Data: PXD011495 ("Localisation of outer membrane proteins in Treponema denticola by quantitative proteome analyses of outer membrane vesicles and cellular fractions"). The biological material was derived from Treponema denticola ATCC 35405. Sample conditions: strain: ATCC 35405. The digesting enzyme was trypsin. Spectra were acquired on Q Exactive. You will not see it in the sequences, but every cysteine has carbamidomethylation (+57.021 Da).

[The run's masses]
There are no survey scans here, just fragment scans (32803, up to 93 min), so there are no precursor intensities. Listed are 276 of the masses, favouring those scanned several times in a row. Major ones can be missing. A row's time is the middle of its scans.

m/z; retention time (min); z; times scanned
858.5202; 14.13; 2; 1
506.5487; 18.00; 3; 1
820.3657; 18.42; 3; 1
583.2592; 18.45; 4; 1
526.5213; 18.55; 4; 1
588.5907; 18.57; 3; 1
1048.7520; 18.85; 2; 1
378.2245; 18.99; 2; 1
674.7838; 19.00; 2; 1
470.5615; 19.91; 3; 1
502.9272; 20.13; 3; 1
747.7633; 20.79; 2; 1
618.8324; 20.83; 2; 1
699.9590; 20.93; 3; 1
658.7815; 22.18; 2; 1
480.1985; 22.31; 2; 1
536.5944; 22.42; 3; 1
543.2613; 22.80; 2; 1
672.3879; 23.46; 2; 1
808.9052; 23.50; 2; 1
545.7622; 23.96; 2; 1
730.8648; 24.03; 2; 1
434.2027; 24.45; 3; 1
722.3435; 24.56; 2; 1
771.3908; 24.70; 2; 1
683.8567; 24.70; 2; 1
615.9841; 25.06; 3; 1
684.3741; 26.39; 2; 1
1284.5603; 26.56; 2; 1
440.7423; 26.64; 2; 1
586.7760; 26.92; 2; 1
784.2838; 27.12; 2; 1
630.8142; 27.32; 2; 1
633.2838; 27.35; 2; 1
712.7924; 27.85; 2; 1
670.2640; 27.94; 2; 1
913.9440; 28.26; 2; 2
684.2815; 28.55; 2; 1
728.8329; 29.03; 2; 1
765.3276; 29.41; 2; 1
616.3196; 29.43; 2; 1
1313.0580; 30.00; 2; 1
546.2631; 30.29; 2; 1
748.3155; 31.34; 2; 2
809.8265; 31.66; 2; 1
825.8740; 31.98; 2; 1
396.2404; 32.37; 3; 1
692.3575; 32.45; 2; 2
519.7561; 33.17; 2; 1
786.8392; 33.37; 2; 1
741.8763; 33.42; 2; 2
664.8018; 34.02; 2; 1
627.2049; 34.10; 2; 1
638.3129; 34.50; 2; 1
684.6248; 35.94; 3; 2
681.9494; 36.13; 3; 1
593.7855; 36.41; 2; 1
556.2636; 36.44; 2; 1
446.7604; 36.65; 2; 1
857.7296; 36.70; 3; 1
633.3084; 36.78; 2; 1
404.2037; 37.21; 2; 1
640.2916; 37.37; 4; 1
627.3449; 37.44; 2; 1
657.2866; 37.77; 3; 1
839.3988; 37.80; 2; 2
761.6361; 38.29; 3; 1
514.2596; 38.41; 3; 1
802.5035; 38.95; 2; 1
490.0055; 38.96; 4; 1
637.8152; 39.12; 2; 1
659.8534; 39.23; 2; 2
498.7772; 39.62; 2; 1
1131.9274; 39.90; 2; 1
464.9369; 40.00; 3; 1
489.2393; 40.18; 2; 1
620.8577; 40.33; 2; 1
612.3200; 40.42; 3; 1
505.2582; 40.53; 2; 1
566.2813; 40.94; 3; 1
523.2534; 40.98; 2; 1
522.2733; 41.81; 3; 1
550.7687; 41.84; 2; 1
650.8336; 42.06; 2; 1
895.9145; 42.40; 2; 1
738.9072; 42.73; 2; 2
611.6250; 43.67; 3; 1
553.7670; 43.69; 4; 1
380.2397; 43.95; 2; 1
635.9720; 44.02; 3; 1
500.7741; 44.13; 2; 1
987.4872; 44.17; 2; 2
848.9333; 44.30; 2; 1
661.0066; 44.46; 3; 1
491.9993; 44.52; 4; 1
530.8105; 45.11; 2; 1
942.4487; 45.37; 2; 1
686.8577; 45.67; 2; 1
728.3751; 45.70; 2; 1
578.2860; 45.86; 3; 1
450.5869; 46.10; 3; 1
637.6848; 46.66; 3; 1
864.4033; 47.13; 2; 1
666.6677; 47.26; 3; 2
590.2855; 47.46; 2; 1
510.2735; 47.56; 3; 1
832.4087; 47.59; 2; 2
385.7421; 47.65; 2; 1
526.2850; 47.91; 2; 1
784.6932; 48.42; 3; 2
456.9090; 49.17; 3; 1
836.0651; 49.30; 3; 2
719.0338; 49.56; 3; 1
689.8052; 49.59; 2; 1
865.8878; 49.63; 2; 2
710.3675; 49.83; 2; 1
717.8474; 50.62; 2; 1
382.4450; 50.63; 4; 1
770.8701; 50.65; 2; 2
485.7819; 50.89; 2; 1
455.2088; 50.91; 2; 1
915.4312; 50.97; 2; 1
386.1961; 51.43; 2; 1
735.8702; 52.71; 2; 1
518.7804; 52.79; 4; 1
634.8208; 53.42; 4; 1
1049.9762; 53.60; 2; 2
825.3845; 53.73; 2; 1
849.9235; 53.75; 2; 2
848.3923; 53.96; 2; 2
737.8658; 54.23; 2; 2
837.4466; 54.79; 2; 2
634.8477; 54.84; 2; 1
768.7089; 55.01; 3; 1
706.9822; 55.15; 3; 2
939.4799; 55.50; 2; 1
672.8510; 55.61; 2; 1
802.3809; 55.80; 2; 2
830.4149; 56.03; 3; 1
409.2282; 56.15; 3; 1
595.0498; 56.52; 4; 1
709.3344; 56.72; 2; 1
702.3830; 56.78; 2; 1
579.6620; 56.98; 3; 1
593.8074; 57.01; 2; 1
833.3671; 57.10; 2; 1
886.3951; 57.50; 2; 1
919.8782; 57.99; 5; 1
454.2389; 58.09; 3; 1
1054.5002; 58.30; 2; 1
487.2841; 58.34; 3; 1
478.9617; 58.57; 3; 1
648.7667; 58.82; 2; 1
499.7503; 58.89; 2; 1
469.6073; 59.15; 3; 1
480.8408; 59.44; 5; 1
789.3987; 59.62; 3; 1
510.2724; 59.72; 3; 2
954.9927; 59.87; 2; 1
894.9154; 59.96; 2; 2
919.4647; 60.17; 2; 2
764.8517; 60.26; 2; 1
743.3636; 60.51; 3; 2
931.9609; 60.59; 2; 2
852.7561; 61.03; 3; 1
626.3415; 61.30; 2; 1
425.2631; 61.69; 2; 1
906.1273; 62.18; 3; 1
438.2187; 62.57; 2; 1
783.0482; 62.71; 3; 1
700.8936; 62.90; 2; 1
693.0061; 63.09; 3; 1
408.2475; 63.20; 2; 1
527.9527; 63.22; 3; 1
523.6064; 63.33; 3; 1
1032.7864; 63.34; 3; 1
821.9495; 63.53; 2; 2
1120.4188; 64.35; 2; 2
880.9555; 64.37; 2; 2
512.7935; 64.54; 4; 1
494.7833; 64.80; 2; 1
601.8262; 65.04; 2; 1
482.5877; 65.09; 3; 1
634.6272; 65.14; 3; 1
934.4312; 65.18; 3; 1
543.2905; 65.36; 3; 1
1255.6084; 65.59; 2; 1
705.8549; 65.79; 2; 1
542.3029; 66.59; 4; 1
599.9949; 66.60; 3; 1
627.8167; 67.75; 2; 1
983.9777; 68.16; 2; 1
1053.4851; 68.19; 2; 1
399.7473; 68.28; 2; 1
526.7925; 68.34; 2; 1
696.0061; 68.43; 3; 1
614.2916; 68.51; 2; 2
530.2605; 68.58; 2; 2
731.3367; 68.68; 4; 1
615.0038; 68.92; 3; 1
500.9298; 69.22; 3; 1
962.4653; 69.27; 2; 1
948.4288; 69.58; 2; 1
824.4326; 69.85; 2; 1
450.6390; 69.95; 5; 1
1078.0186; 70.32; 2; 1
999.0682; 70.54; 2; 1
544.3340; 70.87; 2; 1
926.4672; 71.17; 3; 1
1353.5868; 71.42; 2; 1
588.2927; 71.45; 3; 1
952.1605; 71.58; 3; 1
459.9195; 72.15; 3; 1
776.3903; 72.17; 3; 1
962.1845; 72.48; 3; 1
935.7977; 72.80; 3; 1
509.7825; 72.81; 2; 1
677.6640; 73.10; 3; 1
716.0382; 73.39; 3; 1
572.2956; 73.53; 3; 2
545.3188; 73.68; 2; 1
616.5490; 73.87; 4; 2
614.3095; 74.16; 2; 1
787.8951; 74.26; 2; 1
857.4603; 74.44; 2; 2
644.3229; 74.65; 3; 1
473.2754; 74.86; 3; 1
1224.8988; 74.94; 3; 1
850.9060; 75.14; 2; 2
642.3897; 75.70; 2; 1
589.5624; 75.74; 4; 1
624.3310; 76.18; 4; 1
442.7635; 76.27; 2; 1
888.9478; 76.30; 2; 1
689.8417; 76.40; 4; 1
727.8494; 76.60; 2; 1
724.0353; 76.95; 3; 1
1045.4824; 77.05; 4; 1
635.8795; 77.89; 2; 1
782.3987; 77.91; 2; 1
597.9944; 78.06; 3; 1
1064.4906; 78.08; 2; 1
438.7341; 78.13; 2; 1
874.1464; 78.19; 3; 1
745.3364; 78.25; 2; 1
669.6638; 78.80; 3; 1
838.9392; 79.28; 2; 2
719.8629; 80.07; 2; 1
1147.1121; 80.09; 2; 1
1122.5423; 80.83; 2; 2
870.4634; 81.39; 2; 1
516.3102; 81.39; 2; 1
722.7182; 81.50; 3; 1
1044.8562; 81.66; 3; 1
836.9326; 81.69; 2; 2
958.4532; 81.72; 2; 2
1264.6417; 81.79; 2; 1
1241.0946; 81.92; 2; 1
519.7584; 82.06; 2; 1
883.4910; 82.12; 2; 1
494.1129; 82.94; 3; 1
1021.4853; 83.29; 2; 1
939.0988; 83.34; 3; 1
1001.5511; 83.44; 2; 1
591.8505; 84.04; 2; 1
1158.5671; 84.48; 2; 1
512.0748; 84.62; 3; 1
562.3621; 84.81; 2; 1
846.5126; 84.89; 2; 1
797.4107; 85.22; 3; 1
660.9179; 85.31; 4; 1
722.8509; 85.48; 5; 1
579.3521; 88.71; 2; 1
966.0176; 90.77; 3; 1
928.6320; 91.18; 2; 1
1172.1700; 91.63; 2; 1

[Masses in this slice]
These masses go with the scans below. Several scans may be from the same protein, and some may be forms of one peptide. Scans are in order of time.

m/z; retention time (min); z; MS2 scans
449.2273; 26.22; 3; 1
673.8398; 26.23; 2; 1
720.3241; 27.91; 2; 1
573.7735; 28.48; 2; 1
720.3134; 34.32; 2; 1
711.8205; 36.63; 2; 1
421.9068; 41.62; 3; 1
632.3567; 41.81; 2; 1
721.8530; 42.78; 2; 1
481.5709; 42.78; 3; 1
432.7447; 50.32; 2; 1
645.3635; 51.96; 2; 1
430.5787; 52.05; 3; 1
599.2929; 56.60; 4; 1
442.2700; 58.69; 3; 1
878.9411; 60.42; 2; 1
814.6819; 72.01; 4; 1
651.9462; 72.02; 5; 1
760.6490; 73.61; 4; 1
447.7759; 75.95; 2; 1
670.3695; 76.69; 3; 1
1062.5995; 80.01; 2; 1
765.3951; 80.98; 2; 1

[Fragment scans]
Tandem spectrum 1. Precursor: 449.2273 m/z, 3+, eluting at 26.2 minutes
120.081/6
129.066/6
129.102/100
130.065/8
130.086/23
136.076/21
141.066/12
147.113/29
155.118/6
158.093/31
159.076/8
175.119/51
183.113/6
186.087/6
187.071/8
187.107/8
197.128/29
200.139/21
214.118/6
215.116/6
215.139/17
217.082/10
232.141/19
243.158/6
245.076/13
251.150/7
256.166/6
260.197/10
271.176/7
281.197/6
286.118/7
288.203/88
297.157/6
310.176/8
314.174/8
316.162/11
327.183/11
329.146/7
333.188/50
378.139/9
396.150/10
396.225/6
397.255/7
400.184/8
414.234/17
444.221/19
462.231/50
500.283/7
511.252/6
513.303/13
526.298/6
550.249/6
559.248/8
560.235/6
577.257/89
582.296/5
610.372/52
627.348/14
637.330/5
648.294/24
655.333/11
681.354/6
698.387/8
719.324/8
Candidate sequences: {"AKVDVNAADETGR": "very high"}
Labelled peaks: 577.257 [y5] | 175.119 [y1] | 462.231 [y4] | 333.188 [y3] | 158.093 [y1-17] | 648.294 [y6] | 200.139 [b2] | 232.141 [y2] | 444.221 [y4-18] | 414.234 [b4] | 627.348 [b6] | 513.303 [b5] | 245.076 [int DE] | 141.066 [int TG-18] | 316.162 [y3-17] | 217.082 [int DE-28] | 559.248 [y5-18] | 314.174 [b6^2] | 187.071 [int AD] | 400.184 [int DVNA] | 698.387 [b7] | 159.076 [int TG] | 329.146 [int DVN] | 183.113 [b2-17] | 215.116 [y2-17] | 281.197 [b3-18] | 214.118 [int VN] | 186.087 [int NA] | 681.354 [b7-17] | 560.235 [y5-17] | 396.225 [b4-18]

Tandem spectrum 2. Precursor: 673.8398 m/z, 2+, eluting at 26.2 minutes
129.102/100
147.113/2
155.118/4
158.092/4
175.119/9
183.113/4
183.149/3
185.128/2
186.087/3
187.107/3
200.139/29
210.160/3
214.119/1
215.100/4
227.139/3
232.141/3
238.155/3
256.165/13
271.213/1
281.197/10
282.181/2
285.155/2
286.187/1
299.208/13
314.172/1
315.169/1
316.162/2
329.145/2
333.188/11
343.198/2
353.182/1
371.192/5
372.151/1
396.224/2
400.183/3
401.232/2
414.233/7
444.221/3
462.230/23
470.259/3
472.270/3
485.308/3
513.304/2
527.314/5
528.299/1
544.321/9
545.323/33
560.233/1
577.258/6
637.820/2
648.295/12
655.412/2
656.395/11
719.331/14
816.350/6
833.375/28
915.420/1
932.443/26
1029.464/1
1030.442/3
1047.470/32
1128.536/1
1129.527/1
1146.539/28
Candidate sequences: {"AKVDVNAADETGR via the M+1 peak": "very high"}
Labelled peaks: 1047.470 [y10] | 200.139 [b2] | 833.375 [y8] | 1146.539 [y11] | 932.443 [y9] | 462.230 [y4] | 719.331 [y7] | 299.208 [b3] | 648.295 [y6] | 333.188 [y3] | 281.197 [b3-18] | 175.119 [y1] | 414.233 [b4] | 577.258 [y5] | 816.350 [y8-17] | 183.113 [b2-17] | 158.092 [y1-17] | 1030.442 [y10-17] | 186.087 [int NA] | 232.141 [y2] | 400.183 [int DVNA] | 485.308 [a5] | 444.221 [y4-18] | 513.304 [b5] | 343.198 [int KVD] | 637.820 [y12^2] | 316.162 [y3-17] | 282.181 [b3-17] | 329.145 [int DVN] | 285.155 [int VNA] | 396.224 [b4-18] | 271.213 [a3] | 372.151 [int NAAD] | 915.420 [y9-17] | 1128.536 [y11-18] | 560.233 [y5-17] | 214.119 [int VN] | 1029.464 [y10-18] | 314.172 [int VDV]

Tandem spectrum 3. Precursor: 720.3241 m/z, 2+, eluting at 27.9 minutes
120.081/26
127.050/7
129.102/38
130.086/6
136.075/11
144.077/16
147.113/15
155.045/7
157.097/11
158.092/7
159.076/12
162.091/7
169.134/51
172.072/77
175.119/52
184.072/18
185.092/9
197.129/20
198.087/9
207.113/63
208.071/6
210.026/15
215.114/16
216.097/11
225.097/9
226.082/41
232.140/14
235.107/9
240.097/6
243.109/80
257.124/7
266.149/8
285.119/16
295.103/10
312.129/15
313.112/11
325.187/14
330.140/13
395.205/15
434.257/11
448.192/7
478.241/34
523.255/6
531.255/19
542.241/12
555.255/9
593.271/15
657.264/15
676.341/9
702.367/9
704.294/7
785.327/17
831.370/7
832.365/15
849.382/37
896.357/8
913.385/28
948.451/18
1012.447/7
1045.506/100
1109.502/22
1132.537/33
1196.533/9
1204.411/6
Candidate sequences: {"NGASPVQQDM(ox)YGR via the M+1 peak": "very high"}
Labelled peaks: 1045.506 [y9-64] | 243.109 [b3] | 172.072 [b2] | 175.119 [y1] | 169.134 [int PV-28] | 226.082 [b3-17] | 849.382 [y7-64] | 478.241 [y4-64] | 1132.537 [y10-64] | 913.385 [y7] | 1109.502 [y9] | 197.129 [int PV] | 948.451 [y8-64] | 785.327 [y6] | 144.077 [a2] | 215.114 [a3] | 593.271 [y5-64] | 657.264 [y5] | 312.129 [b4-18] | 395.205 [y3] | 232.140 [y2] | 325.187 [int PVQ] | 330.140 [b4] | 542.241 [y4] | 159.076 [int AS] | 216.097 [int GAS] | 313.112 [b4-17] | 136.075 [Imm-Y] | 157.097 [int SP-28] | 555.255 [y9^2] | 1196.533 [y10] | 198.087 [int GAS-18] | 185.092 [int SP] | 225.097 [b3-18] | 896.357 [y7-17] | 155.045 [b2-17] | 257.124 [int QQ] | 1012.447 [y8] | 448.192 [y7-18^2] | 158.092 [y1-17] | 523.255 [y9-64^2]

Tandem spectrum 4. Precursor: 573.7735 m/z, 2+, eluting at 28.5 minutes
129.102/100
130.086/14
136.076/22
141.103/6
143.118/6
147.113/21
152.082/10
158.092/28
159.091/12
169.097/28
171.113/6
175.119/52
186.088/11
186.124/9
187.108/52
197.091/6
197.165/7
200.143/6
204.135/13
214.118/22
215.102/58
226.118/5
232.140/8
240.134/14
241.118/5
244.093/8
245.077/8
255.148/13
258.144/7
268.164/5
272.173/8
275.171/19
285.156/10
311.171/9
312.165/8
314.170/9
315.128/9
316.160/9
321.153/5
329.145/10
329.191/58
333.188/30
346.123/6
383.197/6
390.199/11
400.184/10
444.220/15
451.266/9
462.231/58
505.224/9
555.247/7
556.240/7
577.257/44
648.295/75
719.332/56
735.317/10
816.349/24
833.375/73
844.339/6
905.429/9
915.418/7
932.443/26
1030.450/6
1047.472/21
Relative to scan 1, this peptide measures about 199.13 Da lighter. Shared peaks include that scan's y1, y2, y3, y4, y5 and y6. Shifted by that mass: that scan's b4 to 215.102 (b2 here), b5 to 314.170 (b3 here).
Candidate sequences: {"VDVNAADETGR": "very high"}
Labelled peaks: 648.295 [y6] | 833.375 [y8] | 462.231 [y4] | 215.102 [b2] | 719.332 [y7] | 187.108 [a2] | 175.119 [y1] | 577.257 [y5] | 333.188 [y3] | 158.092 [y1-17] | 932.443 [y9] | 816.349 [y8-17] | 214.118 [int VN] | 1047.472 [y10] | 444.220 [y4-18] | 186.088 [int NA] | 329.145 [int DVN] | 400.184 [int DVNA] | 285.156 [int VNA] | 314.170 [b3] | 186.124 [int VN-28] | 316.160 [y3-17] | 232.140 [y2] | 245.077 [int DE] | 1030.450 [y10-17] | 197.091 [b2-18] | 346.123 [int DET]

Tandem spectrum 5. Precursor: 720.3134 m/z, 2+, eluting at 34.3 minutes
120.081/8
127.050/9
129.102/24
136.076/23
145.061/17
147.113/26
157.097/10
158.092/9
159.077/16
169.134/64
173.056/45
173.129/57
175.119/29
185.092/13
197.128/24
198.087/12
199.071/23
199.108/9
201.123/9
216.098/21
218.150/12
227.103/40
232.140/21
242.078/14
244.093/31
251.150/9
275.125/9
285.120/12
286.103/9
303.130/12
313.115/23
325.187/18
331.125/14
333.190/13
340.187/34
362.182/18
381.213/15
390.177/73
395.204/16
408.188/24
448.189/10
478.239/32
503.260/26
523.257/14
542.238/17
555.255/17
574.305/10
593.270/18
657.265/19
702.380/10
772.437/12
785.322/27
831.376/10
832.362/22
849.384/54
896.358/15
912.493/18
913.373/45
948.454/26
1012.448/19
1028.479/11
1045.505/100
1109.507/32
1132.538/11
Candidate sequences: {"N(deam)GASPVQQDM(ox)YGR": "very high"}
Labelled peaks: 1045.505 [y9-64] | 849.384 [y7-64] | 913.373 [y7] | 173.056 [b2] | 478.239 [y4-64] | 1109.507 [y9] | 244.093 [b3] | 175.119 [y1] | 785.322 [y6] | 948.454 [y8-64] | 313.115 [b4-18] | 136.076 [Imm-Y] | 232.140 [y2] | 216.098 [a3] | 657.265 [y5] | 1012.448 [y8] | 325.187 [int PVQ] | 593.270 [y5-64] | 145.061 [a2] | 542.238 [y4] | 555.255 [y9^2] | 395.204 [y3] | 896.358 [y7-17] | 331.125 [b4] | 523.257 [y9-64^2] | 303.130 [a4] | 1132.538 [y10-64] | 448.189 [y7-18^2] | 158.092 [y1-17]

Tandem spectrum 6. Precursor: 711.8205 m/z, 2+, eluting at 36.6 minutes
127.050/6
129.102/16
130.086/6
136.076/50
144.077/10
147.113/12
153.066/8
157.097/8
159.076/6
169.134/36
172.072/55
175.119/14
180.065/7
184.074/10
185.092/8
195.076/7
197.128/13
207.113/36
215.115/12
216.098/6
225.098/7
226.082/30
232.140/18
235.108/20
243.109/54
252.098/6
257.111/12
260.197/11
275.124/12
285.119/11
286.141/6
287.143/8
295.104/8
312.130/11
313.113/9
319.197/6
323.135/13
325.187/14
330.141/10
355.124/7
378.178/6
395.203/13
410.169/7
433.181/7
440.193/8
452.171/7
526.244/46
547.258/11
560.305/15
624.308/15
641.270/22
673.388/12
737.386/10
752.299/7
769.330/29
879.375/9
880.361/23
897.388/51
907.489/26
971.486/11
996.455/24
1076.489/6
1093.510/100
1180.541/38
Relative to scan 5, this peptide measures about 16.99 Da lighter. The peaks in common include that scan's y1, y2 and y3.
Candidate sequences: {"NGASPVQQDMYGR": "high"}
Labelled peaks: 1093.510 [y9] | 172.072 [b2] | 243.109 [b3] | 897.388 [y7] | 136.076 [Imm-Y] | 526.244 [y4] | 1180.541 [y10] | 169.134 [int PV-28] | 226.082 [b3-17] | 769.330 [y6] | 996.455 [y8] | 880.361 [y7-17] | 641.270 [y5] | 232.140 [y2] | 325.187 [int PVQ] | 175.119 [y1] | 197.128 [int PV] | 395.203 [y3] | 215.115 [a3] | 312.130 [b4-18] | 547.258 [y9^2] | 330.141 [b4] | 144.077 [a2] | 313.113 [b4-17] | 879.375 [y7-18] | 185.092 [int SP] | 157.097 [int SP-28] | 440.193 [y7-18^2] | 225.098 [b3-18] | 752.299 [y6-17] | 410.169 [b5-17] | 378.178 [y3-17] | 216.098 [int GAS] | 159.076 [int AS] | 1076.489 [y9-17]

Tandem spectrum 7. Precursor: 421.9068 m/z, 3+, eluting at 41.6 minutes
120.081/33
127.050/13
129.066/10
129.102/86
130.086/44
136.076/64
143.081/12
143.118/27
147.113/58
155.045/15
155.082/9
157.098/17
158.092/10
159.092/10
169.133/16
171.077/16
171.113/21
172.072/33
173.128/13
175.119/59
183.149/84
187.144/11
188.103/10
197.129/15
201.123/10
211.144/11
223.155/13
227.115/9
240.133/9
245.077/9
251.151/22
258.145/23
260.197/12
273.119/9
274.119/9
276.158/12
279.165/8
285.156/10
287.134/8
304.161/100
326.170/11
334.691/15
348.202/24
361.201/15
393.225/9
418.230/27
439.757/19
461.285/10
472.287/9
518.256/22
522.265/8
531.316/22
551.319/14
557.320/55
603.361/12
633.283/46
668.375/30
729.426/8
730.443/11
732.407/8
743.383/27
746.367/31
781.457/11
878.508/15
Candidate sequences: {"LGNTPLHIAAEK": "very high"}
Labelled peaks: 129.102 [y1-18] | 147.113 [y1] | 130.086 [y1-17] | 668.375 [y6] | 418.230 [y4] | 143.118 [a2] | 348.202 [int PLH] | 258.145 [y2-18] | 531.316 [y5] | 171.113 [b2] | 439.757 [y8^2] | 878.508 [y8] | 334.691 [y6^2] | 603.361 [int PLHIAA] | 276.158 [y2] | 781.457 [y7] | 461.285 [int PLHI] | 285.156 [b3] | 273.119 [int GNT] | 393.225 [int HIAA]

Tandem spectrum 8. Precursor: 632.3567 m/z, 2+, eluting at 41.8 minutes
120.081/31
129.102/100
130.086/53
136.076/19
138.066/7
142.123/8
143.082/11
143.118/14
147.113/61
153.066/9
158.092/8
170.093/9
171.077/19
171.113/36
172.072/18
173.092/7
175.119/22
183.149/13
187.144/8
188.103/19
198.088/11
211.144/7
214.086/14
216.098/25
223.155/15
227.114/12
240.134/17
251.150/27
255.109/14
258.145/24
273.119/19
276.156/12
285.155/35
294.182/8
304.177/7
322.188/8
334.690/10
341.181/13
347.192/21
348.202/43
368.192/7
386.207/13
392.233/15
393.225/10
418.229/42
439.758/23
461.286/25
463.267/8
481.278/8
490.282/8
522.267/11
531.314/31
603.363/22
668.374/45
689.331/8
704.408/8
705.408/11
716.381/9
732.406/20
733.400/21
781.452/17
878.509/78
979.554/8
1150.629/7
The same neutral mass as scan 7, in a different charge state and at about the same time. Recurring here: scan 7's y2, y4, y5, y6, y6^2, y7, y8 and y8^2.
Candidate sequences: {"LGNTPLHIAAEK": "very high"}
Labelled peaks: 129.102 [y1-18] | 878.509 [y8] | 147.113 [y1] | 130.086 [y1-17] | 668.374 [y6] | 348.202 [int PLH] | 418.229 [y4] | 171.113 [b2] | 285.155 [b3] | 531.314 [y5] | 251.150 [int LH] | 461.286 [int PLHI] | 216.098 [int NT] | 258.145 [y2-18] | 439.758 [y8^2] | 603.363 [int PLHIAA] | 733.400 [b7] | 347.192 [y3] | 188.103 [int NT-28] | 273.119 [int GNT] | 172.072 [int GN] | 781.452 [y7] | 223.155 [int LH-28] | 255.109 [int GNT-18] | 143.118 [a2] | 183.149 [int PL-28] | 386.207 [b4] | 276.156 [y2] | 143.082 [int AA] | 705.408 [a7] | 198.088 [int NT-18] | 334.690 [y6^2] | 393.225 [int HIAA] | 979.554 [y9] | 481.278 [y9-18^2] | 322.188 [int HIA] | 490.282 [y9^2] | 1150.629 [y11] | 211.144 [int PL] | 368.192 [b4-18]

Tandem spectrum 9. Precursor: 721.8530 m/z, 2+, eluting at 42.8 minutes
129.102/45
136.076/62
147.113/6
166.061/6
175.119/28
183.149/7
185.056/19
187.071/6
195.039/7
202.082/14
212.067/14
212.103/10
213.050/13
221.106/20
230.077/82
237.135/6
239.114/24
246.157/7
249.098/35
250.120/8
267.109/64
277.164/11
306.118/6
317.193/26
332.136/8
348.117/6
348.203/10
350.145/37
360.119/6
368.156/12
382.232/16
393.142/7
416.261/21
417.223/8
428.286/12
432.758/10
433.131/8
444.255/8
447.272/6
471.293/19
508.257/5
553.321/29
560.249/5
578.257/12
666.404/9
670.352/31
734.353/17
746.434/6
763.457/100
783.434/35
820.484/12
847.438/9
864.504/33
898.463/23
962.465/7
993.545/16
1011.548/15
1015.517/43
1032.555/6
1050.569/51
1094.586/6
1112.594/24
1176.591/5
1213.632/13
Candidate sequences: {"DNYGETPLHVAAR": "very high"}
Labelled peaks: 763.457 [y7] | 230.077 [b2] | 136.076 [Imm-Y] | 1050.569 [y10] | 864.504 [y8] | 553.321 [y5] | 175.119 [y1] | 317.193 [y3] | 416.261 [y4] | 382.232 [y7^2] | 993.545 [y9] | 212.067 [b2-18] | 202.082 [a2] | 213.050 [b2-17] | 1213.632 [y11] | 348.203 [int PLH] | 432.758 [y8^2] | 666.404 [y6] | 433.131 [b4-17] | 246.157 [y2] | 393.142 [b3] | 1032.555 [y10-18] | 746.434 [y7-17] | 447.272 [int PLHV] | 237.135 [int HV] | 187.071 [int GE]

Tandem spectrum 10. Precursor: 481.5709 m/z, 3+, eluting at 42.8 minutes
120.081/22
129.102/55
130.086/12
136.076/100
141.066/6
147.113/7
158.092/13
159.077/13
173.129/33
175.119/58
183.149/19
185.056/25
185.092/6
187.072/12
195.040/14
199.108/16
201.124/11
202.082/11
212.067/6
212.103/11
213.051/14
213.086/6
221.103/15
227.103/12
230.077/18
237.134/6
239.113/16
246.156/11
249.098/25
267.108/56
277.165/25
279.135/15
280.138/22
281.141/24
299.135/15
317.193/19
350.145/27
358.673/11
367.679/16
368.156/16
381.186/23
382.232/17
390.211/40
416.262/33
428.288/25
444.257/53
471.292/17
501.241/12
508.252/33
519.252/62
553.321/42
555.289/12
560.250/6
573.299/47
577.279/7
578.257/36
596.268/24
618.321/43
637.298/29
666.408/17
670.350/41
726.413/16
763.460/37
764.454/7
Same neutral mass as scan 9, at another charge and at about the same time. Shared peaks include that scan's y1, y2, y3, y4, y5, y6, y7 and y7^2.
Candidate sequences: {"DNYGETPLHVAAR": "very high"}
Labelled peaks: 136.076 [Imm-Y] | 175.119 [y1] | 553.321 [y5] | 763.460 [y7] | 416.262 [y4] | 277.165 [y5^2] | 317.193 [y3] | 230.077 [b2] | 382.232 [y7^2] | 666.408 [y6] | 213.051 [b2-17] | 158.092 [y1-17] | 246.156 [y2] | 202.082 [a2] | 212.067 [b2-18]

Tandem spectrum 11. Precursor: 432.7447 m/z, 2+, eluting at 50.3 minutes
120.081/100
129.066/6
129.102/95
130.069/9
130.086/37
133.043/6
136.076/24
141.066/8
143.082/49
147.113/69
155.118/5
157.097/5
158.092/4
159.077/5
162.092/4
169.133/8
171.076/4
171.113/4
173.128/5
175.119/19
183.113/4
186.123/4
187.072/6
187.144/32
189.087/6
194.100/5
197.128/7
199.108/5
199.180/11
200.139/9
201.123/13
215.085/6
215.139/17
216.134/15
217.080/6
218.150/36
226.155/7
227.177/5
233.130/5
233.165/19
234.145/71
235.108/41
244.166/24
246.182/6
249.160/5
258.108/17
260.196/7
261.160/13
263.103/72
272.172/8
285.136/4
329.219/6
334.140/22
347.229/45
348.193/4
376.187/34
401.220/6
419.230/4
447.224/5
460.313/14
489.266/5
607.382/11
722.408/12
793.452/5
Candidate sequences: {"AADFILSK": "very high"}
Labelled peaks: 120.081 [Imm-F] | 129.102 [y1-18] | 263.103 [int DF] | 234.145 [y2] | 147.113 [y1] | 143.082 [b2] | 347.229 [y3] | 235.108 [int DF-28] | 130.086 [y1-17] | 376.187 [int DFI] | 334.140 [int ADF] | 233.165 [int FI-28] | 258.108 [b3] | 216.134 [y2-18] | 460.313 [y4] | 261.160 [int FI] | 201.123 [int LS] | 722.408 [y6] | 607.382 [y5] | 199.180 [int IL-28] | 187.072 [int AD] | 329.219 [y3-18] | 173.128 [int LS-28] | 227.177 [int IL] | 447.224 [int ADFI] | 159.077 [int AD-28] | 793.452 [y7] | 183.113 [int LS-18]

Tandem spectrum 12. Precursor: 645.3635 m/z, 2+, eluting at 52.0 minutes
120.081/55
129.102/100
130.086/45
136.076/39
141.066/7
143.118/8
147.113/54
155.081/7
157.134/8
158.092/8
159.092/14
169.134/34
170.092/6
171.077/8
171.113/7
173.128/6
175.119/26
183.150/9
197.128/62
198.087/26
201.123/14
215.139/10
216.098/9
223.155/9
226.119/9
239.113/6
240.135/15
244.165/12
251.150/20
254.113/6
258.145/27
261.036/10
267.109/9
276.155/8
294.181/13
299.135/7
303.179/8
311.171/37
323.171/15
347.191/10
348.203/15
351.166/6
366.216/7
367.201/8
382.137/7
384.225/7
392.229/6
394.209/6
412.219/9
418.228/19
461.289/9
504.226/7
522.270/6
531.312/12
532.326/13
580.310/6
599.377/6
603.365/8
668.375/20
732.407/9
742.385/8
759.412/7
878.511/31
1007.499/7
Compared with scan 8, this peptide measures about 26.01 Da heavier. The peaks in common include scan 8's y1, y2, y3, y4, y5, y6 and y8. Shifted by that mass: scan 8's b2 to 197.128, b3 to 311.171, b4 to 412.219, b7 to 759.412.
Candidate sequences: {"(+26)-LGNTPLHIAAEK": "high"}
Labelled peaks: 129.102 [y1-18] | 197.128 [b2] | 147.113 [y1] | 130.086 [y1-17] | 311.171 [b3] | 169.134 [a2] | 878.511 [y8] | 258.145 [y2-18] | 668.375 [y6] | 418.228 [y4] | 348.203 [int PLH] | 532.326 [int PLHIA] | 531.312 [y5] | 347.191 [y3] | 461.289 [int PLHI] | 412.219 [b4] | 603.365 [int PLHIAA] | 276.155 [y2] | 742.385 [b7-17] | 384.225 [a4] | 759.412 [b7] | 394.209 [b4-18]

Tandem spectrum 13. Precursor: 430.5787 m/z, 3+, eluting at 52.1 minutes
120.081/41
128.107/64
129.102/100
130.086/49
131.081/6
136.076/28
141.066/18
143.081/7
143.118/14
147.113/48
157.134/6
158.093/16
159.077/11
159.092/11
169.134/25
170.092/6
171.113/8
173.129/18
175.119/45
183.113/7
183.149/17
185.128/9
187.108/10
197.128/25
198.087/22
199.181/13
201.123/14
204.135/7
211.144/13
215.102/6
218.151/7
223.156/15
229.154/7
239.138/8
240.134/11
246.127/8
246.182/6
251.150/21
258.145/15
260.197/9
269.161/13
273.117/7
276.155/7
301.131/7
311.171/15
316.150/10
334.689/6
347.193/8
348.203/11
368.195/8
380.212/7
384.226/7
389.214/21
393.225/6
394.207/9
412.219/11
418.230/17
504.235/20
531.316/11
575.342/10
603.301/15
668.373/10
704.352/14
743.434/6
The same neutral mass as scan 12, at another charge and at about the same time. Recurring here: that scan's b3, b4, y1, y2, y3, y4, y5 and y6.
Candidate sequences: {"(+26)-LGNTPLHIAAEK": "high"}
Labelled peaks: 129.102 [y1-18] | 130.086 [y1-17] | 147.113 [y1] | 169.134 [a2] | 197.128 [b2] | 418.230 [y4] | 311.171 [b3] | 258.145 [y2-18] | 412.219 [b4] | 348.203 [int PLH] | 531.316 [y5] | 668.373 [y6] | 394.207 [b4-18] | 347.193 [y3] | 276.155 [y2] | 380.212 [b7^2] | 384.226 [a4] | 334.689 [y6^2] | 393.225 [int HIAA]

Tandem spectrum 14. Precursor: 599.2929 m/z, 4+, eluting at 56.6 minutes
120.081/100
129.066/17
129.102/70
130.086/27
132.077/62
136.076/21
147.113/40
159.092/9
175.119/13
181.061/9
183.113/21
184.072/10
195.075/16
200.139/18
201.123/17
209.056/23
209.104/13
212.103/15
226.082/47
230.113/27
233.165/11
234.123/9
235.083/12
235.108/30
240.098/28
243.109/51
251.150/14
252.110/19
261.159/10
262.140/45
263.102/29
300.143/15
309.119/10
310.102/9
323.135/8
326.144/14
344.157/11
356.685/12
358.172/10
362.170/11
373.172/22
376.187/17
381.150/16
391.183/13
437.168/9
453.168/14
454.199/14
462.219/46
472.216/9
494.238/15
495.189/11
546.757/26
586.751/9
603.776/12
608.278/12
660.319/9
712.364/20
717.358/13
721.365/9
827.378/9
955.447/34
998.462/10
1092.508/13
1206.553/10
Candidate sequences: {"NQTQQVDFLINHGADIHAEDK via the M+1 peak": "very high"}
Labelled peaks: 120.081 [Imm-F] | 129.102 [y1-18] | 243.109 [b2] | 226.082 [b2-17] | 462.219 [y4] | 262.140 [y2] | 147.113 [y1] | 955.447 [y9] | 235.108 [int DF-28] | 263.102 [int DF] | 130.086 [y1-17] | 230.113 [int QT] | 546.757 [y10^2] | 373.172 [y3-18] | 712.364 [y6] | 252.110 [int NH] | 376.187 [int DFL] | 129.066 [int GA] | 381.150 [int HGAD] | 300.143 [y5^2] | 212.103 [int QT-18] | 326.144 [b3-18] | 251.150 [int IH] | 1092.508 [y10] | 209.104 [int HA] | 391.183 [y3] | 603.776 [y11^2] | 356.685 [y6^2] | 362.170 [int VDF] | 344.157 [b3] | 233.165 [int FL-28] | 358.172 [int QTQ] | 1206.553 [y11] | 261.159 [int FL] | 660.319 [y12^2] | 472.216 [b4]

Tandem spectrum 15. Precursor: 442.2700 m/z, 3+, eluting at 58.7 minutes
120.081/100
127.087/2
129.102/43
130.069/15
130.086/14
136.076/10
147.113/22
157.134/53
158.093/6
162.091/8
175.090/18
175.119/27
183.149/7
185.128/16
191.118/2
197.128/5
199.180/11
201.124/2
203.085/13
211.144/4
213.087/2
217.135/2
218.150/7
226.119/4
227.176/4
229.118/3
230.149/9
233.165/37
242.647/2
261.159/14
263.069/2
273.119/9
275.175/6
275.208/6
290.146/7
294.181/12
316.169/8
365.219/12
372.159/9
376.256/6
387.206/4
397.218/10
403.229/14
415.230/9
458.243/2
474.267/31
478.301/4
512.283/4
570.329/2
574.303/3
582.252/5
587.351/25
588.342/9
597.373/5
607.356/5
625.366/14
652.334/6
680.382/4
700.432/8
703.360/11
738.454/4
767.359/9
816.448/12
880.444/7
Candidate sequences: {"KGQTPLILAIDR": "very high"}
Labelled peaks: 474.267 [y4] | 175.119 [y1] | 587.351 [y5] | 625.366 [b6] | 403.229 [y3] | 294.181 [y5^2] | 397.218 [b4-18] | 415.230 [b4] | 273.119 [y2-17] | 700.432 [y6] | 290.146 [y2] | 158.093 [y1-17] | 597.373 [a6] | 607.356 [b6-18] | 512.283 [b5] | 738.454 [b7] | 570.329 [y5-17]

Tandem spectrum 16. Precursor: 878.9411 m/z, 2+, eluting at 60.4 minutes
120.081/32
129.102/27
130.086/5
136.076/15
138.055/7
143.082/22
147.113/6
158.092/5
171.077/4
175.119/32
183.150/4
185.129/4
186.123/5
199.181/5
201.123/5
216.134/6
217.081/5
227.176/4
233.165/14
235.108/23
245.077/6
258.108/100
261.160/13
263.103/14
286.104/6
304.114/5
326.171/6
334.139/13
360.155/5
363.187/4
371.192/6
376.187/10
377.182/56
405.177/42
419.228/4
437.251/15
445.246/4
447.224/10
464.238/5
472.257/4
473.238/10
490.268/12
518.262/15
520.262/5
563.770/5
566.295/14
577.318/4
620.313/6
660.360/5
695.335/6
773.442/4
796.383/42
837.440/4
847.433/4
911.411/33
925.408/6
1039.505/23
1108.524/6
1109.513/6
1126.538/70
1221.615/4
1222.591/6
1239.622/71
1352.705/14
Against scan 11, this peptide measures about 892.39 Da heavier. Shared peaks include that scan's b2 and b3. Moved by the same mass: scan 11's y1 to 1039.505 (y8 here), y2 to 1126.538 (y9 here), y3 to 1239.622 (y10 here), y4 to 1352.705 (y11 here).
Candidate sequences: {"AADFILSKDTEEYVR": "very high"}
Labelled peaks: 258.108 [b3] | 1239.622 [y10] | 1126.538 [y9] | 377.182 [a4] | 405.177 [b4] | 796.383 [y6] | 911.411 [y7] | 120.081 [Imm-F] | 175.119 [y1] | 1039.505 [y8] | 235.108 [int DF-28] | 143.082 [b2] | 136.076 [Imm-Y] | 518.262 [b5] | 437.251 [y3] | 566.295 [y4] | 263.103 [int DF] | 233.165 [int FI-28] | 1352.705 [y11] | 334.139 [int ADF] | 261.160 [int FI] | 490.268 [a5] | 376.187 [int DFI] | 447.224 [int ADFI] | 1109.513 [y9-17] | 1222.591 [y10-17] | 695.335 [y5] | 1108.524 [y9-18] | 216.134 [int SK] | 620.313 [y10^2] | 563.770 [y9^2] | 201.123 [int LS] | 158.092 [y1-17] | 199.181 [int IL-28] | 217.081 [int DT] | 1221.615 [y10-18] | 227.176 [int IL]

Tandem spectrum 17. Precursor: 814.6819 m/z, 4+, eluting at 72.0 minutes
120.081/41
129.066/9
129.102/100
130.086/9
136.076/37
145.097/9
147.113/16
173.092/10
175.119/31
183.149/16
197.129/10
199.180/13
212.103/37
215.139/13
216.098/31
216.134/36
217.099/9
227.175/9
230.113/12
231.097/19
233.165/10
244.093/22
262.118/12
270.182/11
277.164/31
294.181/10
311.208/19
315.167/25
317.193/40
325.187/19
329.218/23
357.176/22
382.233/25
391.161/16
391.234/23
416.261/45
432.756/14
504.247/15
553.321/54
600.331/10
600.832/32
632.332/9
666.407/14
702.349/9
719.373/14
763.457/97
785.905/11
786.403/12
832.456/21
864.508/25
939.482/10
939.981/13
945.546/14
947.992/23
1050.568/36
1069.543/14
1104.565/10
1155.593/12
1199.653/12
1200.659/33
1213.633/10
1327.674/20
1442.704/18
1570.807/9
Candidate sequences: {"SKLFNELITAGANPNLKDNYGETPLHVAAR via the M+2 peak": "high"}
Labelled peaks: 763.457 [y7] | 553.321 [y5] | 416.261 [y4] | 120.081 [Imm-F] | 317.193 [y3] | 136.076 [Imm-Y] | 212.103 [int NP] | 1050.568 [y10] | 216.134 [b2] | 216.098 [int NE-28] | 277.164 [y5^2] | 175.119 [y1] | 382.233 [y7^2] | 864.508 [y8] | 947.992 [y17^2] | 329.218 [b3] | 244.093 [int NE] | 357.176 [int NEL] | 832.456 [b7] | 1327.674 [y12] | 231.097 [int ET] | 311.208 [b3-18] | 325.187 [int PNL] | 1442.704 [y13] | 391.161 [int FNE] | 504.247 [int LFNE] | 432.756 [y8^2] | 719.373 [b6] | 945.546 [b8] | 666.407 [y6] | 939.981 [y17-17^2 M+1] | 215.139 [int IT] | 199.180 [int LI-28] | 262.118 [int FN] | 230.113 [int TAG] | 1213.633 [y11] | 1104.565 [y21^2] | 197.129 [int IT-18] | 939.482 [y17-17^2] | 173.092 [int TA] | 227.175 [int LI] | 145.097 [int TA-28] | 632.332 [y17^3] | 129.066 [int AG] | 702.349 [b6-17] | 217.099 [int NE-28 M+1]

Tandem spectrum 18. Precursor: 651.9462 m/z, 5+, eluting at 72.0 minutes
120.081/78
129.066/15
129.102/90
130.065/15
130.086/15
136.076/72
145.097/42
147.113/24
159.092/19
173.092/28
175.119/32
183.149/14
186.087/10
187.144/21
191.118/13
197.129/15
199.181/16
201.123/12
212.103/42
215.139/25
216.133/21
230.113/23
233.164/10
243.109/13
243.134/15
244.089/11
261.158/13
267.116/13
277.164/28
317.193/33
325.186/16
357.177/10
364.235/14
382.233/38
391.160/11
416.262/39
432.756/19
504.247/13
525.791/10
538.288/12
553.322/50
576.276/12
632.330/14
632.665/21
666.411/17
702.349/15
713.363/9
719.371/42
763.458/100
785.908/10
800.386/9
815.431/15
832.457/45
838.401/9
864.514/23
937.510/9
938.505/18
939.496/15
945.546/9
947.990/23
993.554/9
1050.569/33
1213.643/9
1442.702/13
Candidate sequences: {"SKLFNELITAGANPNLKDNYGETPLHVAAR via the M+2 peak": "high"}
Labelled peaks: 763.458 [y7] | 120.081 [Imm-F] | 136.076 [Imm-Y] | 553.322 [y5] | 832.457 [b7] | 719.371 [b6] | 212.103 [int NP] | 145.097 [int TA-28] | 416.262 [y4] | 382.233 [y7^2] | 1050.569 [y10] | 317.193 [y3] | 175.119 [y1] | 277.164 [y5^2] | 173.092 [int TA] | 215.139 [int IT] | 864.514 [y8] | 230.113 [int TAG] | 947.990 [y17^2] | 216.133 [b2] | 187.144 [int IT-28] | 632.665 [y17^3 M+1] | 432.756 [y8^2] | 666.411 [y6] | 325.186 [int PNL] | 129.066 [int AG] | 243.134 [int EL] | 815.431 [b7-17] | 702.349 [b6-17] | 197.129 [int IT-18] | 632.330 [y17^3] | 261.158 [int LF] | 243.109 [int GAN] | 504.247 [int LFNE] | 1442.702 [y13] | 391.160 [int FNE] | 186.087 [int AN] | 785.908 [b15^2] | 233.164 [int LF-28] | 357.177 [int NEL] | 525.791 [y10^2] | 993.554 [y9] | 945.546 [b8] | 1213.643 [y11]

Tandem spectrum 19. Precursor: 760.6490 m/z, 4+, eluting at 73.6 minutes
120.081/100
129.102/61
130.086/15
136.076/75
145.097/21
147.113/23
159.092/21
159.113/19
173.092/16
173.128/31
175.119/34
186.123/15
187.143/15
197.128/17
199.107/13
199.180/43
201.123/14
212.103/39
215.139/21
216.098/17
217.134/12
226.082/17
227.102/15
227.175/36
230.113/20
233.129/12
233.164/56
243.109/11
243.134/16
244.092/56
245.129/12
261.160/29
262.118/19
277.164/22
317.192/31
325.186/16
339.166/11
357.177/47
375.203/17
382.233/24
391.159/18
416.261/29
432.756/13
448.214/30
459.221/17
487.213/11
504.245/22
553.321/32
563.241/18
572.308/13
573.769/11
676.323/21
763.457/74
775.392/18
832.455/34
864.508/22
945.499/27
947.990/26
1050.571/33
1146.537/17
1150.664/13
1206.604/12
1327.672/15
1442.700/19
Candidate sequences: {"LFNELITAGANPNLKDNYGETPLHVAAR via the M+1 peak": "high"}
Labelled peaks: 120.081 [Imm-F] | 136.076 [Imm-Y] | 763.457 [y7] | 233.164 [a2] | 244.092 [int NE] | 357.177 [int NEL] | 199.180 [int LI-28] | 212.103 [int NP] | 227.175 [int LI] | 175.119 [y1] | 1050.571 [y10] | 553.321 [y5] | 317.192 [y3] | 416.261 [y4] | 261.160 [b2] | 947.990 [y17^2] | 382.233 [y7^2] | 277.164 [y5^2] | 504.245 [b4] | 864.508 [y8] | 215.139 [int IT] | 145.097 [int TA-28] | 230.113 [int TAG] | 262.118 [int FN] | 1442.700 [y13] | 391.159 [int FNE] | 375.203 [b3] | 226.082 [int NE-18] | 197.128 [int IT-18] | 216.098 [int NE-28] | 173.092 [int TA] | 325.186 [int PNL] | 243.134 [int EL] | 1327.672 [y12] | 187.143 [int IT-28] | 432.756 [y8^2] | 199.107 [int TP] | 487.213 [b4-17] | 243.109 [int GAN] | 339.166 [int NEL-18]

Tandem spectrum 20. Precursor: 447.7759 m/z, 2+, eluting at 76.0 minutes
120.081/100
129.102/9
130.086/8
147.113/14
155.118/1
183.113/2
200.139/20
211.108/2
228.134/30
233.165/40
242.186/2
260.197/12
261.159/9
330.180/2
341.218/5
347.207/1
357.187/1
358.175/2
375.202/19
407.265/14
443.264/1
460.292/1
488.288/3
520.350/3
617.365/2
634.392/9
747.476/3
Candidate sequences: {"FINIFLK": "very high"}
Labelled peaks: 120.081 [Imm-F] | 233.165 [a2] | 228.134 [int IN] | 200.139 [int IN-28] | 375.202 [b3] | 147.113 [y1] | 407.265 [y3] | 260.197 [y2] | 634.392 [y5] | 129.102 [y1-18] | 261.159 [b2] | 130.086 [y1-17] | 341.218 [int INI] | 520.350 [y4] | 747.476 [y6] | 488.288 [b4] | 617.365 [y5-17] | 358.175 [b3-17] | 242.186 [y2-18] | 460.292 [a4] | 347.207 [a3]

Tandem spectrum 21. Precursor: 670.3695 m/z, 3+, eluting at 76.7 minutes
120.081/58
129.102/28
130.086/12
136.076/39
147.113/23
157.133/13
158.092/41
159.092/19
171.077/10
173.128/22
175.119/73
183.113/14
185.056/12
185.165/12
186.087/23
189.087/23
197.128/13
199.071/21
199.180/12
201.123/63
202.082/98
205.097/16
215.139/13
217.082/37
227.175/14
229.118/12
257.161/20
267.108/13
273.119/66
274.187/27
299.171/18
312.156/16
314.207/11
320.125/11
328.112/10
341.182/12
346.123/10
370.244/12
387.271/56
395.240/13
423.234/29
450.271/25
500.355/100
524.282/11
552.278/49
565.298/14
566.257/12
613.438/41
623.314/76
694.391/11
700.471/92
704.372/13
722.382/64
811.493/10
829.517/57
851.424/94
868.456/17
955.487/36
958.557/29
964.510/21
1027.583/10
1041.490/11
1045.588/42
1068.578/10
Candidate sequences: {"TALHEAVEISEESIILVR": "very high"}
Labelled peaks: 500.355 [y4] | 851.424 [b8] | 700.471 [y6] | 623.314 [b6] | 175.119 [y1] | 722.382 [b7] | 201.123 [int IS] | 829.517 [y7] | 387.271 [y3] | 552.278 [b5] | 1045.588 [y9] | 158.092 [y1-17] | 613.438 [y5] | 217.082 [int SE] | 423.234 [b4] | 958.557 [y8] | 274.187 [y2] | 189.087 [int SE-28] | 173.128 [int IS-28] | 964.510 [b9] | 199.071 [int SE-18] | 257.161 [y2-17] | 868.456 [b16^2] | 183.113 [int IS-18] | 227.175 [int II] | 704.372 [b7-18] | 267.108 [int HE] | 395.240 [a4] | 199.180 [int II-28] | 229.118 [int VE] | 370.244 [y3-17] | 524.282 [a5] | 694.391 [a7] | 314.207 [int SII] | 346.123 [int SEE] | 328.112 [int SEE-18] | 1027.583 [y9-18]

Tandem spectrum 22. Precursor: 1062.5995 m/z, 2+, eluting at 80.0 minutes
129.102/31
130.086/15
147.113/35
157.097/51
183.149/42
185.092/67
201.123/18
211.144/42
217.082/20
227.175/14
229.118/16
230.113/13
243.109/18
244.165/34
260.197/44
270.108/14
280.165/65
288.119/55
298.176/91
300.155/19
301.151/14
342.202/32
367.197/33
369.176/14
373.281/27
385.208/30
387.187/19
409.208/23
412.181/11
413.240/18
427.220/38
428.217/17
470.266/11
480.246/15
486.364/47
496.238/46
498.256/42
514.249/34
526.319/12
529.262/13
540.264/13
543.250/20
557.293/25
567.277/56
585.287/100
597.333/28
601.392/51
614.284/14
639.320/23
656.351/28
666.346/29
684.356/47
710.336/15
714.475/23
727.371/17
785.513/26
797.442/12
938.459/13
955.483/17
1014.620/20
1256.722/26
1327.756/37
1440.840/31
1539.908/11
Candidate sequences: {"SPLSEAVLANQTQAIDLLLK": "very high"}
Labelled peaks: 585.287 [b6] | 298.176 [b3] | 185.092 [b2] | 280.165 [b3-18] | 567.277 [b6-18] | 288.119 [int SEA] | 601.392 [y5] | 157.097 [a2] | 486.364 [y4] | 684.356 [b7] | 496.238 [b5-18] | 260.197 [y2] | 211.144 [int PL] | 498.256 [int PLSEA] | 183.149 [int PL-28] | 427.220 [int PLSE] | 1327.756 [y12] | 147.113 [y1] | 514.249 [b5] | 367.197 [b4-18] | 342.202 [int IDL] | 129.102 [y1-18] | 1440.840 [y13] | 385.208 [b4] | 666.346 [b7-18] | 373.281 [y3] | 1256.722 [y11] | 785.513 [y7] | 557.293 [a6] | 714.475 [y6] | 217.082 [int SE] | 1014.620 [y9] | 300.155 [int EAV] | 387.187 [int SEAV] | 413.240 [int EAVL] | 243.109 [int NQ] | 201.123 [int LS] | 428.217 [int QAID] | 229.118 [int ID] | 130.086 [y1-17] | 301.151 [int TQA] | 270.108 [int SEA-18] | 227.175 [int LL] | 230.113 [int QT] | 797.442 [b8] | 1539.908 [y14]

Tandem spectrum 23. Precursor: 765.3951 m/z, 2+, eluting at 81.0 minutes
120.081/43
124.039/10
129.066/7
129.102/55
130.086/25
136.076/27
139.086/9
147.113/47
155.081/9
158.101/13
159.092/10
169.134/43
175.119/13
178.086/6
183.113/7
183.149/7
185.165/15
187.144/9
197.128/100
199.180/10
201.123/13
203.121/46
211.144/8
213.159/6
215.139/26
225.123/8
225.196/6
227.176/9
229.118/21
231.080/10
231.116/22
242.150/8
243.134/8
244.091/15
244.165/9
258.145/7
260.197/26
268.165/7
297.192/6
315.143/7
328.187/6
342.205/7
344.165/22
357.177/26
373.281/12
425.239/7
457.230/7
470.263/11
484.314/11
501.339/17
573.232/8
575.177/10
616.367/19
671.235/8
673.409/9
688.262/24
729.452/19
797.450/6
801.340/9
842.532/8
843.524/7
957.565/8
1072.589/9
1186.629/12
Candidate sequences: {"(+26)-IGM(ox)NDDILDQLLK": "high"}
Labelled peaks: 197.128 [b2] | 129.102 [y1-18] | 147.113 [y1] | 169.134 [a2] | 357.177 [int LDQ] | 260.197 [y2] | 130.086 [y1-17] | 688.262 [b6] | 344.165 [b3] | 229.118 [int DI] | 729.452 [y6] | 616.367 [y5] | 501.339 [y4] | 244.091 [int DQ] | 201.123 [int DI-28] | 1186.629 [y10] | 373.281 [y3] | 470.263 [int ILDQ] | 484.314 [y4-17] | 199.180 [int IL-28] | 227.176 [int IL] | 801.340 [b7] | 1072.589 [y9] | 671.235 [b6-17] | 842.532 [y7] | 242.150 [int QL] | 957.565 [y8] | 573.232 [b5] | 342.205 [int DIL] | 457.230 [int DDIL]

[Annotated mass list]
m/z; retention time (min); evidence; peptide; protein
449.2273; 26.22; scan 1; AKVDVNAADETGR; Ankyrin repeat protein (Q73J83)
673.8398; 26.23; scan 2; AKVDVNAADETGR via the M+1 peak; Ankyrin repeat protein (Q73J83)
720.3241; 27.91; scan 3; NGASPVQQDM(ox)YGR via the M+1 peak; Ankyrin repeat protein (Q73J83)
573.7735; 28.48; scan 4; VDVNAADETGR; Ankyrin repeat protein (Q73J83)
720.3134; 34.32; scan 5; N(deam)GASPVQQDM(ox)YGR; Ankyrin repeat protein (Q73J83)
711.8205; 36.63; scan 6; NGASPVQQDMYGR; Ankyrin repeat protein (Q73J83)
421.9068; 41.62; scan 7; LGNTPLHIAAEK; Ankyrin repeat protein (Q73J83)
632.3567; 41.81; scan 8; LGNTPLHIAAEK; Ankyrin repeat protein (Q73J83)
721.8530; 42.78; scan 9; DNYGETPLHVAAR; Ankyrin repeat protein (Q73J83)
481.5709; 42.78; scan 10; DNYGETPLHVAAR; Ankyrin repeat protein (Q73J83)
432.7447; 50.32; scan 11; AADFILSK; Ankyrin repeat protein (Q73J83)
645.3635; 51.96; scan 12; (+26)-LGNTPLHIAAEK; Ankyrin repeat protein (Q73J83)
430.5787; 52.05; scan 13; (+26)-LGNTPLHIAAEK; Ankyrin repeat protein (Q73J83)
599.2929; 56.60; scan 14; NQTQQVDFLINHGADIHAEDK via the M+1 peak; Ankyrin repeat protein (Q73J83)
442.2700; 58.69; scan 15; KGQTPLILAIDR; Ankyrin repeat protein (Q73J83)
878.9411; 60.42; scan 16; AADFILSKDTEEYVR; Ankyrin repeat protein (Q73J83)
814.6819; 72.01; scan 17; SKLFNELITAGANPNLKDNYGETPLHVAAR via the M+2 peak; Ankyrin repeat protein (Q73J83)
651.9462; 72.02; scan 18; SKLFNELITAGANPNLKDNYGETPLHVAAR via the M+2 peak; Ankyrin repeat protein (Q73J83)
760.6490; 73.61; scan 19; LFNELITAGANPNLKDNYGETPLHVAAR via the M+1 peak; Ankyrin repeat protein (Q73J83)
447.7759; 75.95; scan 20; FINIFLK; Ankyrin repeat protein (Q73J83)
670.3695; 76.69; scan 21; TALHEAVEISEESIILVR; Ankyrin repeat protein (Q73J83)
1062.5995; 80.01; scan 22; SPLSEAVLANQTQAIDLLLK; Ankyrin repeat protein (Q73J83)
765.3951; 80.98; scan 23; (+26)-IGM(ox)NDDILDQLLK; Ankyrin repeat protein (Q73J83)

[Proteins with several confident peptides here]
- Scans 1, 2, 3, 4, 5, 6, 7, 8, 9, 10, 11, 12, 13, 14, 15, 16, 17, 18, 19, 20, 21, 22 and 23: 15 peptides of Ankyrin repeat protein (TDE_2693, Q73J83). These scans cover residues 328-370, 381-413, 479-490, 629-643 and 667-737 of its 933 residues.